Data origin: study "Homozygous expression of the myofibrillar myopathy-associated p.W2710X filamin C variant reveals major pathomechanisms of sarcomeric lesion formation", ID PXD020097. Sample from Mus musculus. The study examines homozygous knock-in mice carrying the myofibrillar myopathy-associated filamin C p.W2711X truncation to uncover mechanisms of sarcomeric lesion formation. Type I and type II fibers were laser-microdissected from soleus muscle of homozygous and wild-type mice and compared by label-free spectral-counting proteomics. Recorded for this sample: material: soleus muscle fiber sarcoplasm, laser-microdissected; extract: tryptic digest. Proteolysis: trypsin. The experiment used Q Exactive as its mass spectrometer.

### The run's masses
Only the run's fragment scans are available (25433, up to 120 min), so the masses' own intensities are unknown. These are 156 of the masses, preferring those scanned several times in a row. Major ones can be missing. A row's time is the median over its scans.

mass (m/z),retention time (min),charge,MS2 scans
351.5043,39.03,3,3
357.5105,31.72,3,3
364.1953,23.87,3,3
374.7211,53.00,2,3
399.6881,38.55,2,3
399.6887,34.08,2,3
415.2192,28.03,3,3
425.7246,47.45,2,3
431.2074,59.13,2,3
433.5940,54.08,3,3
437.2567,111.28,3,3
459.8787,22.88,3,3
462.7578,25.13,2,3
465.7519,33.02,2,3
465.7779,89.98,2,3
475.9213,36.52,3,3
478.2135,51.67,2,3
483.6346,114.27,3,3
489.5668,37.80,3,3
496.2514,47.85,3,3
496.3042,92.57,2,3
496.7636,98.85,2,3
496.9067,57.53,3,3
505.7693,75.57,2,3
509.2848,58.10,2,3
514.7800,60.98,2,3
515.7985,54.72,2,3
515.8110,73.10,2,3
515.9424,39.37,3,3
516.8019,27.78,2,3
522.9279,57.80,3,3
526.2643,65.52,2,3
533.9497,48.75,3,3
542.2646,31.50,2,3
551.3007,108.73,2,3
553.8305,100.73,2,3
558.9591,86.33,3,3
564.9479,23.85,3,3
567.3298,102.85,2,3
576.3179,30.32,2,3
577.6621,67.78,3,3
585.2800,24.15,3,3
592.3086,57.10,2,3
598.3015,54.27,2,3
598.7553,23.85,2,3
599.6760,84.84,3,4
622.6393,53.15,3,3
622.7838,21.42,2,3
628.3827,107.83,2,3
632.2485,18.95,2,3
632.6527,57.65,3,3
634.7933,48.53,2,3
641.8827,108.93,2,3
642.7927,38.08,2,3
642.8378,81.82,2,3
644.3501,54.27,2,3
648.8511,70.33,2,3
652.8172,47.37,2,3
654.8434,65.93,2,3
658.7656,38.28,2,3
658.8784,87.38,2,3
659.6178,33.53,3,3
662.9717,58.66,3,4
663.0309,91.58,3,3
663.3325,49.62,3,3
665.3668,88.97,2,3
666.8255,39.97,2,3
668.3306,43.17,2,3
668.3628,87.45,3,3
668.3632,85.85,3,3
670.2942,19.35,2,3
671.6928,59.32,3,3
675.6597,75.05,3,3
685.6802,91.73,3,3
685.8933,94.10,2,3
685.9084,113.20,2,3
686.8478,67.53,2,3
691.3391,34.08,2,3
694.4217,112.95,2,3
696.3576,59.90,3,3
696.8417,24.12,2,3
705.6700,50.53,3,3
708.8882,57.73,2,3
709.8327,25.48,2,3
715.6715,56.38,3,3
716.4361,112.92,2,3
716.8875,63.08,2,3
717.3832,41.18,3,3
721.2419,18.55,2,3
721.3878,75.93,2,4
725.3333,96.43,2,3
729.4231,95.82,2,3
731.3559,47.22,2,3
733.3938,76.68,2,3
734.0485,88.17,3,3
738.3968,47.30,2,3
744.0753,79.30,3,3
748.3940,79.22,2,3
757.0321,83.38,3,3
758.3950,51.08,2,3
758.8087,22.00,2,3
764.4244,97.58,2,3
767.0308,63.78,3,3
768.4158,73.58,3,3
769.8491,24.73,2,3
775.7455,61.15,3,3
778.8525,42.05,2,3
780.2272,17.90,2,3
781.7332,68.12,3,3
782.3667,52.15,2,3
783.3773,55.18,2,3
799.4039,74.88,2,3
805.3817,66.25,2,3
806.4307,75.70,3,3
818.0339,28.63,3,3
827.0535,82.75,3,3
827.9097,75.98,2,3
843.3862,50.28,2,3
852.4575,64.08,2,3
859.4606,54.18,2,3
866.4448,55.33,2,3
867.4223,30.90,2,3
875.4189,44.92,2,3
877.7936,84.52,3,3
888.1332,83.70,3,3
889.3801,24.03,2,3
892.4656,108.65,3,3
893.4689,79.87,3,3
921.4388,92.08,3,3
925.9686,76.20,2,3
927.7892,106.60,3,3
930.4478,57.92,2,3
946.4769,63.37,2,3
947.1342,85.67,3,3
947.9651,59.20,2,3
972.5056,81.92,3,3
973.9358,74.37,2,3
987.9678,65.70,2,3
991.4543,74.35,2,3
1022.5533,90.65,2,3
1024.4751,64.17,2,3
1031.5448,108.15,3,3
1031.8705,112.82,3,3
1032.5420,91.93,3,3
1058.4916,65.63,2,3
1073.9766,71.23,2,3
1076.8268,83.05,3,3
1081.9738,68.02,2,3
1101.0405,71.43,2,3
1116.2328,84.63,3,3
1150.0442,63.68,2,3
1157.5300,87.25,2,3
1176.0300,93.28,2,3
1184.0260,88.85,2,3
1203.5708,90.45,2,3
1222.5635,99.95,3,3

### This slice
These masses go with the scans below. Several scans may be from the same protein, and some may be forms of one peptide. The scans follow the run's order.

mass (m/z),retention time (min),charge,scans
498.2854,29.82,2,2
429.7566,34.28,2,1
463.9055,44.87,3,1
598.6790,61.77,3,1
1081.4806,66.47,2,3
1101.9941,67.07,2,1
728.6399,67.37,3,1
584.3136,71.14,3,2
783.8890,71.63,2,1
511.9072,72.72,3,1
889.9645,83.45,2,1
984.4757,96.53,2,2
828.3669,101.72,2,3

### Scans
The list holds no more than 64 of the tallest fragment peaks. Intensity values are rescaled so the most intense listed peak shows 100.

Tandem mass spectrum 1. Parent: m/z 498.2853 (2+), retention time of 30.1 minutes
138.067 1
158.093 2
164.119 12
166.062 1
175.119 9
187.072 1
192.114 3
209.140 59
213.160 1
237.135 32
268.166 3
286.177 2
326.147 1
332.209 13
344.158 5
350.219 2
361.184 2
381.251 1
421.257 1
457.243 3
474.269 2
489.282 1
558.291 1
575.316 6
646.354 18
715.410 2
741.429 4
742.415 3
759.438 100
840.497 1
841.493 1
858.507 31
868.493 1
Possible peptides:
1) HVLATLGER - 0.99
Protein: Myosin light chain 3 (Myl3, P09542)
Interpreted peaks:
y1+: 175.119
y3+: 361.184
y4+: 474.269
y5+: 575.316
y6+: 646.354
y7+: 759.438
y8+: 858.507
b2+: 237.135
b3+: 350.219
b4+: 421.257
y1-NH3+: 158.093
y3-NH3+: 344.158
y4-NH3+: 457.243
y5-NH3+: 558.291
y7-H2O+: 741.429
y7-NH3+: 742.415
y8-H2O+: 840.497
b3-H2O+: 332.209
a2+: 209.140
precursor-H2O++: 489.282
int GE: 187.072
int VL: 213.160
int LAT-H2O: 268.166
int LAT: 286.177

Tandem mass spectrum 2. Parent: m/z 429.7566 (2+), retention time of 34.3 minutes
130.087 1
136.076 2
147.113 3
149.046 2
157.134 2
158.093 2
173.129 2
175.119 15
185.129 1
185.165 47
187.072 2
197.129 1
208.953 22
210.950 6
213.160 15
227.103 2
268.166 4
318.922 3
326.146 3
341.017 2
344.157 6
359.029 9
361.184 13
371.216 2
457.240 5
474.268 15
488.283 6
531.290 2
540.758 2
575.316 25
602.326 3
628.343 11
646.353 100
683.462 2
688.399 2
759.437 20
Compared with scan 1, this peptide measures about 137.06 Da lighter. Shared peaks include scan 1's y1+, y3+, y4+, y5+, y6+ and y7+. Moved by the same mass: scan 1's b3+ to 213.160 (b2+ here).
Possible peptides:
1) VLATLGER - 0.99
Protein: Myosin light chain 3 (Myl3, P09542)
Interpreted peaks:
y1+: 175.119
y3+: 361.184
y4+: 474.268
y5+: 575.316
y6+: 646.353
y7+: 759.437
b2+: 213.160
y1-NH3+: 158.093
y3-NH3+: 344.157
y4-NH3+: 457.240
y6-H2O+: 628.343
y7-H2O++: 371.216
a2+: 185.165
int LA-CO: 157.134
int LA: 185.129
int GE: 187.072

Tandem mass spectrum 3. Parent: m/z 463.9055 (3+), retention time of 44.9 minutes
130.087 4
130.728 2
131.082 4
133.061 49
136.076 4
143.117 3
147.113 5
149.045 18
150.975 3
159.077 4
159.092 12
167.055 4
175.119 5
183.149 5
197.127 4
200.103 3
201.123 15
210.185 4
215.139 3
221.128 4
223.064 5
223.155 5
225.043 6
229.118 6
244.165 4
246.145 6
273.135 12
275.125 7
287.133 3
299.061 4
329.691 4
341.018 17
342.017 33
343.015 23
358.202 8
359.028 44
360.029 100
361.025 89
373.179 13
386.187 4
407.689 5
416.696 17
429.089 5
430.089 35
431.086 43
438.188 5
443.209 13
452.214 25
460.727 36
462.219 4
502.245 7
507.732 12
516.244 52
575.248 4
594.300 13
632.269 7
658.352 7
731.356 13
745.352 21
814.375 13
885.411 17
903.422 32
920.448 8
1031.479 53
Possible peptides:
1) NWHHGLSAQILN - 0.99
Protein: Isoform 5 of LIM domain-binding protein 3 (Ldb3, Q9JKS4-5)
Interpreted peaks:
y1+: 133.061
y2+: 246.145
b3+: 438.188
b4+: 575.248
b5+: 632.269
b6+: 745.352
b6++: 373.179
b7++: 416.696
b8+: 903.422
b8++: 452.214
b9+: 1031.479
b9++: 516.244
y2-NH3+: 229.118
b7-H2O+: 814.375
b7-H2O++: 407.689
b8-H2O+: 885.411
b8-H2O++: 443.209
b9-NH3++: 507.732
a2+: 273.135
int SAQ: 287.133
immonium W: 159.092

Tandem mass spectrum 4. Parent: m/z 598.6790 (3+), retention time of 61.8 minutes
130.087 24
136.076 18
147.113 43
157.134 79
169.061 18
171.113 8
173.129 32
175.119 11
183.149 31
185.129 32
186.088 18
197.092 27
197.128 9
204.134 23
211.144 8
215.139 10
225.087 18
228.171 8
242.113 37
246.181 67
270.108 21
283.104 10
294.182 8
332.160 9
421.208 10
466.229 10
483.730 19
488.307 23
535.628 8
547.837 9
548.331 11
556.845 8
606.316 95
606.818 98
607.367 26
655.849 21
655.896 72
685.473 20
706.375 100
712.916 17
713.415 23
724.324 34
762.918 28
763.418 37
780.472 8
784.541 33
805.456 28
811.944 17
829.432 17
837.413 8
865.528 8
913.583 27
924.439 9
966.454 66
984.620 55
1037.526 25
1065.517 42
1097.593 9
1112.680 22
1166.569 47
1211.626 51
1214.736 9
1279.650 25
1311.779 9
Possible peptides:
1) ALGQNPTQAEVLRVLGK - 0.99
Protein: Myosin light chain 3 (Myl3, P09542)
Interpreted peaks:
y1+: 147.113
y2+: 204.134
y6+: 685.473
y7+: 784.541
y8+: 913.583
y9+: 984.620
y10+: 1112.680
y10++: 556.845
y11++: 607.367
y12++: 655.896
y13++: 712.916
y15++: 805.456
b2+: 185.129
y1-NH3+: 130.087
y10-H2O++: 547.837
y10-NH3++: 548.331
a2+: 157.134
y13++ 13C: 713.415

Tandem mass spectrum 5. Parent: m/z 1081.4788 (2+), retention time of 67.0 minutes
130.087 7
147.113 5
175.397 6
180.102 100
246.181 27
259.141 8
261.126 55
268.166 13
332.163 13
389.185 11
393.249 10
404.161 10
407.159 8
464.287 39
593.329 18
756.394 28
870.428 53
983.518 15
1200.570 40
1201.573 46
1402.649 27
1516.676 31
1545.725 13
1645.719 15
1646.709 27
Possible peptides:
1) LM[+15.9949]AGQEDSNGC[+57.0215]INYEAFVK - 0.99
Protein: Myosin light chain 3 (Myl3, P09542)
Interpreted peaks:
y1+: 147.113
y2+: 246.181
y3+: 393.249
y4+: 464.287
y5+: 593.329
y6+: 756.394
y7+: 870.428
y8+: 983.518
y10+: 1200.570
y13+: 1516.676
y14+: 1645.719
b2+: 261.126
b3+: 332.163
b4+: 389.185
y1-NH3+: 130.087
b3-CH4SO+: 268.166
int M[+15.9949]AGQ: 404.161
int NYE: 407.159
y10+ 13C: 1201.573
y14+ 13C: 1646.709

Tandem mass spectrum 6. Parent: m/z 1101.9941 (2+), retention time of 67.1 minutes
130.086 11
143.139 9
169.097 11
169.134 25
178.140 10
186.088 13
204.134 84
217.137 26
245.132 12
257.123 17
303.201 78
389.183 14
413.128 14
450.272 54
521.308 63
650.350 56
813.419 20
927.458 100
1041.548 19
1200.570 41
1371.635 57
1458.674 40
Possible peptides: none found

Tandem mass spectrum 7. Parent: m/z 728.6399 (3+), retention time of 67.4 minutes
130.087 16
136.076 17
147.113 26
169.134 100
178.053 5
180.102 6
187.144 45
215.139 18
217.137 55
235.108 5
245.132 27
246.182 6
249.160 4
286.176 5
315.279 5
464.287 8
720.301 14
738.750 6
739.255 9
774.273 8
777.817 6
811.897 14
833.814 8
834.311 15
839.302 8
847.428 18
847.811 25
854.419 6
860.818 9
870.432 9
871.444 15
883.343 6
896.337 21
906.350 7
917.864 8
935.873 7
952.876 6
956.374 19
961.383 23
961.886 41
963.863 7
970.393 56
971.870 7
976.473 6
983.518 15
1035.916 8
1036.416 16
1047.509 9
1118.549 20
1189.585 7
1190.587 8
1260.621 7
Compared with scan 5, this peptide measures about 21.95 Da heavier. Shared peaks include scan 5's y1+, y2+, y4+, y7+ and y8+.
Possible peptides:
1) LMAGQEDSNGC[+57.0215]INYEAFVK plus a calcium ion in place of two protons (+37.947 Da), site not determined - 0.90
Protein: Myosin light chain 3 (Myl3, P09542)
Interpreted peaks:
y1+: 147.113
y2+: 246.182
y4+: 464.287
y7+: 870.432
y8+: 983.518
y13++: 777.817
y17++: 970.393
y18++: 1035.916
b2+: 245.132
y1-NH3+: 130.087
y14-NH3++: 833.814
y17-H2O++: 961.383
y17-NH3++: 961.886
a2+: 217.137
immonium Y: 136.076
y14-NH3++ 13C: 834.311
y18++ 13C: 1036.416

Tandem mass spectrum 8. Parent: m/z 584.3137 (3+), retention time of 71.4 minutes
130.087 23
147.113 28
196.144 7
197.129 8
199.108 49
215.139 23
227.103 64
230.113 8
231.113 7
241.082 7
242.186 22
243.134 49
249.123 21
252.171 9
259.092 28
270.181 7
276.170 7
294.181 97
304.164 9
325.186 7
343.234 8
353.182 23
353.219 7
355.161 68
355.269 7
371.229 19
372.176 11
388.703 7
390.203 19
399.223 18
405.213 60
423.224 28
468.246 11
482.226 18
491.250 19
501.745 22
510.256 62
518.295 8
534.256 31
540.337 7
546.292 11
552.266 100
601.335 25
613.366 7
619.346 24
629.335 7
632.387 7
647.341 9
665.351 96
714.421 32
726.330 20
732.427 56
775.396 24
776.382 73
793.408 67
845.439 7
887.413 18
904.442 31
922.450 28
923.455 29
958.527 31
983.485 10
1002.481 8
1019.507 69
Possible peptides:
1) IKIEFTPEQIEEFK - 0.99
Protein: Myosin light chain 3 (Myl3, P09542)
Interpreted peaks:
y1+: 147.113
y2+: 294.181
y3+: 423.224
y4+: 552.266
y5+: 665.351
y6+: 793.408
y7+: 922.450
y8+: 1019.507
y8++: 510.256
b2+: 242.186
b3+: 355.269
b6+: 732.427
b8+: 958.527
y1-NH3+: 130.087
y2-H2O+: 276.170
y3-H2O+: 405.213
y4-H2O+: 534.256
y5-H2O+: 647.341
y6-H2O+: 775.396
y6-NH3+: 776.382
y7-H2O+: 904.442
y8-NH3+: 1002.481
y8-NH3++: 501.745
b5-H2O+: 613.366
b6-H2O+: 714.421
int TP: 199.108
int IE-CO: 215.139
int PE: 227.103
int FT-H2O: 231.113
int EE-H2O: 241.082
int IE: 243.134
int FT: 249.123
int EE: 259.092
int KIE-H2O: 353.219
int PEQ: 355.161
int KIE: 371.229
int IEE: 372.176
int IEF: 390.203
int PEQI: 468.246
int IEFT: 491.250
int KIEF: 518.295
int PEQIEE: 726.330
y7+ 13C: 923.455

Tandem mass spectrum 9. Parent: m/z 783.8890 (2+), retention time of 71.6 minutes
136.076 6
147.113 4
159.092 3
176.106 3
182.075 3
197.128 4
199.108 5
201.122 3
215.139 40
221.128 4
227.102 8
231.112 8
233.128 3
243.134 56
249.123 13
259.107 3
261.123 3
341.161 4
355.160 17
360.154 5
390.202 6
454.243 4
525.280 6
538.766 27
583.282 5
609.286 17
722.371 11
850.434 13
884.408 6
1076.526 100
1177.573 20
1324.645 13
Possible peptides:
1) IEFTPEQIE[+57.0215]EFK - 0.35
2) IEFTPEQIEE[+57.0215]FK - 0.35
Protein: Myosin light chain 3 (Myl3, P09542), if the peptide is right
Interpreted peaks, taking the likeliest candidate:
y1+: 147.113
y4+: 609.286
y5+: 722.371
y6+: 850.434
y8+: 1076.526
y8++: 538.766
y9+: 1177.573
y10+: 1324.645
b2+: 243.134
b3+: 390.202
a2+: 215.139
int TP: 199.108
int FT-CO: 221.128
int PE: 227.102
int FT-H2O: 231.112
int FT: 249.123
int PEQ: 355.160

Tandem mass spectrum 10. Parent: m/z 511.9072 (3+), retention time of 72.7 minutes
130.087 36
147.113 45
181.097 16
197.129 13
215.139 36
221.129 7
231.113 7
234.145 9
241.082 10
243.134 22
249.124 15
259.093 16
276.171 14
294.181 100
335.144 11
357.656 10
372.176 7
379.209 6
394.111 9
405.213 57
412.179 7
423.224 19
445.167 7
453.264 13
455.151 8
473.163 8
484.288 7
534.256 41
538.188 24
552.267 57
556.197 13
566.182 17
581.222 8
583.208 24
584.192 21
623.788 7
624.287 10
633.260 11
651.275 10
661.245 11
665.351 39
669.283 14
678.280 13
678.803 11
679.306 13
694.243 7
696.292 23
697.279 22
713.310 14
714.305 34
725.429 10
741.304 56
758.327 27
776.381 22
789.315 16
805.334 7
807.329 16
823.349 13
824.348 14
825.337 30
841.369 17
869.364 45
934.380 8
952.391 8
Compared with scan 8, this peptide measures about 217.22 Da lighter. Shared peaks include that scan's y1+, y2+, y3+, y4+ and y5+. Shifted by that mass: scan 8's b8+ to 741.304 (b6+ here).
Possible peptides:
1) IEFTPEQIEEFK + an aluminium ion in place of three protons (+23.958 Da) (site open) - 0.90
Protein: Myosin light chain 3 (Myl3, P09542)
Interpreted peaks:
y1+: 147.113
y2+: 294.181
y3+: 423.224
y4+: 552.267
y5+: 665.351
b2+: 243.134
b6+: 741.304
b7+: 869.364
y1-NH3+: 130.087
y2-H2O+: 276.171
y3-H2O+: 405.213
y4-H2O+: 534.256
y6-NH3+: 776.381
a2+: 215.139
a6+: 713.310
a7+: 841.369
int FT-CO: 221.129
int FT-H2O: 231.113
int EE-H2O: 241.082
int FT: 249.124
int EE: 259.093
int IEE: 372.176

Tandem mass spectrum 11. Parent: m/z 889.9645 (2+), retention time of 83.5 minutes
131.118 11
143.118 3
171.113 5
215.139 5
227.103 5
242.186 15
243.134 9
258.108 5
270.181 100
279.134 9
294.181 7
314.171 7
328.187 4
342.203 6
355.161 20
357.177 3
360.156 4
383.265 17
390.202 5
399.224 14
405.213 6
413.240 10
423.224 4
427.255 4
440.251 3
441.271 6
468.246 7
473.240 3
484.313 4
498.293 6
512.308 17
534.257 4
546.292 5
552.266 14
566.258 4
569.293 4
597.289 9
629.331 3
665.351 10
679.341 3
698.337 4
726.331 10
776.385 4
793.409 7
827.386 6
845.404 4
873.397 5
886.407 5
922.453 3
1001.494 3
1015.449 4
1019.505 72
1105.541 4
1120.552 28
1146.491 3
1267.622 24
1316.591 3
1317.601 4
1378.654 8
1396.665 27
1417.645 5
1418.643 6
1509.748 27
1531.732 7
Relative to scan 8, this peptide measures about 28.00 Da heavier. The peaks in common include that scan's y2+, y3+, y4+, y5+, y6+, y7+ and y8+. Moved by the same mass: that scan's b2+ to 270.181, b3+ to 383.265.
Possible peptides:
1) IK[+27.9949]IEFTPEQIEEFK - 0.90
Protein: Myosin light chain 3 (Myl3, P09542)
Interpreted peaks:
y2+: 294.181
y3+: 423.224
y4+: 552.266
y5+: 665.351
y6+: 793.409
y7+: 922.453
y8+: 1019.505
y9+: 1120.552
y10+: 1267.622
y11+: 1396.665
y12+: 1509.748
b2+: 270.181
b3+: 383.265
b4+: 512.308
y3-H2O+: 405.213
y4-H2O+: 534.257
y6-NH3+: 776.385
y8-H2O+: 1001.494
y11-H2O+: 1378.654
a2+: 242.186
a4+: 484.313
int IE-CO: 215.139
int PE: 227.103
int IE: 243.134
int EQ: 258.108
int PEQ: 355.161
int IEF: 390.202
int K[+27.9949]IE: 399.224
int PEQI: 468.246
int K[+27.9949]IEF: 546.292
int PEQIE: 597.289
int PEQIEE: 726.331

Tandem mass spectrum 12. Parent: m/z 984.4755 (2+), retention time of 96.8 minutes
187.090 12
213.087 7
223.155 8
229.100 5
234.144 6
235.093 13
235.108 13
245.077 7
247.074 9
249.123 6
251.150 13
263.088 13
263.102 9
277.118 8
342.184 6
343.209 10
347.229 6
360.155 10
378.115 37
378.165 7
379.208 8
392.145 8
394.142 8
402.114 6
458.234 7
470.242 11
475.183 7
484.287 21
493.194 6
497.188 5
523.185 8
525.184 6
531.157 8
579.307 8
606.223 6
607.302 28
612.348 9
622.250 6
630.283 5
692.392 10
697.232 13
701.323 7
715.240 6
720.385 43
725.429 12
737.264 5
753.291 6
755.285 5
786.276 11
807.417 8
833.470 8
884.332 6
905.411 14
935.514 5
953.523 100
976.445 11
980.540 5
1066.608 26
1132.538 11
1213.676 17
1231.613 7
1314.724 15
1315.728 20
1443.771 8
Possible peptides:
1) MMDFETFLPMLQHISK - 0.99
Protein: Myosin light chain 3 (Myl3, P09542)
Interpreted peaks:
y2+: 234.144
y3+: 347.229
y4+: 484.287
y5+: 612.348
y6+: 725.429
y8+: 953.523
y9+: 1066.608
y10+: 1213.676
y11+: 1314.724
y12+: 1443.771
b2+: 263.088
b3+: 378.115
b4+: 525.184
y8-H2O+: 935.514
b2-H2O+: 245.077
b6-H2O+: 737.264
b7-H2O+: 884.332
a2+: 235.093
a4+: 497.188
int HI-CO: 223.155
int PM: 229.100
int DF-CO: 235.108
int MD: 247.074
int TF: 249.123
int HI: 251.150
int DF: 263.102
int FE: 277.118
int LPM: 342.184
int FET-H2O: 360.155
int FET: 378.165
int LQH: 379.208
int DFE: 392.145
int MDF: 394.142
int PMLQ: 470.242
int DFET: 493.194
int MDFE: 523.185
int PMLQH: 607.302
int PMLQHI: 720.385
y11+ 13C: 1315.728

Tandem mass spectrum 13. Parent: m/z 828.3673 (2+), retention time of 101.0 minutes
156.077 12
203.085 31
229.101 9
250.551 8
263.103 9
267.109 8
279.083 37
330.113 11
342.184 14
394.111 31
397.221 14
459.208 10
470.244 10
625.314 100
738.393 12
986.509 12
Possible peptides:
1) MM[+15.9949]DFETFLPMLQH - 0.50
2) M[+15.9949]MDFETFLPMLQH - 0.50
Protein: Myosin light chain 3 (Myl3, P09542)
Interpreted peaks, taking the likeliest candidate:
y1+: 156.077
y3+: 397.221
y5+: 625.314
y6+: 738.393
y8+: 986.509
b2+: 279.083
b3+: 394.111
y2-NH3+: 267.109
b3-CH4SO+: 330.113
int PM: 229.101
int DF: 263.103
int LPM: 342.184
int PMLQ: 470.244

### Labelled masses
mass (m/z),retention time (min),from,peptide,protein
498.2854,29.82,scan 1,HVLATLGER,Myl3
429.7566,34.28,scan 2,VLATLGER,Myl3
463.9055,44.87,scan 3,NWHHGLSAQILN,Ldb3
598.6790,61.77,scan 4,ALGQNPTQAEVLRVLGK,Myl3
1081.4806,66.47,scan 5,LM[+15.9949]AGQEDSNGC[+57.0215]INYEAFVK,Myl3
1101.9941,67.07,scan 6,not assigned,-
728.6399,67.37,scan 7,"LMAGQEDSNGC[+57.0215]INYEAFVK plus a calcium ion in place of two protons (+37.947 Da), site not determined",Myl3
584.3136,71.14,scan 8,IKIEFTPEQIEEFK,Myl3
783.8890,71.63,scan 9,IEFTPEQIE[+57.0215]EFK (only a guess),"Myl3, if the peptide is right"
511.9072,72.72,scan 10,IEFTPEQIEEFK with an aluminium ion in place of three protons (+23.958 Da); the site is not settled,Myl3
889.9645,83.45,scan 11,IK[+27.9949]IEFTPEQIEEFK,Myl3
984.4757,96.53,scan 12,MMDFETFLPMLQHISK,Myl3
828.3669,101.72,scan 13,MM[+15.9949]DFETFLPMLQH (site uncertain),Myl3

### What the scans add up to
- Scans 1, 2, 4, 5, 7, 8, 10, 11, 12 and 13: 8 peptides of Myosin light chain 3 (Myl3, P09542). These scans cover residues 51-64, 91-107, 117-132, 164-172 and 181-199 of its 204 residues. Scan 9 may belong here too.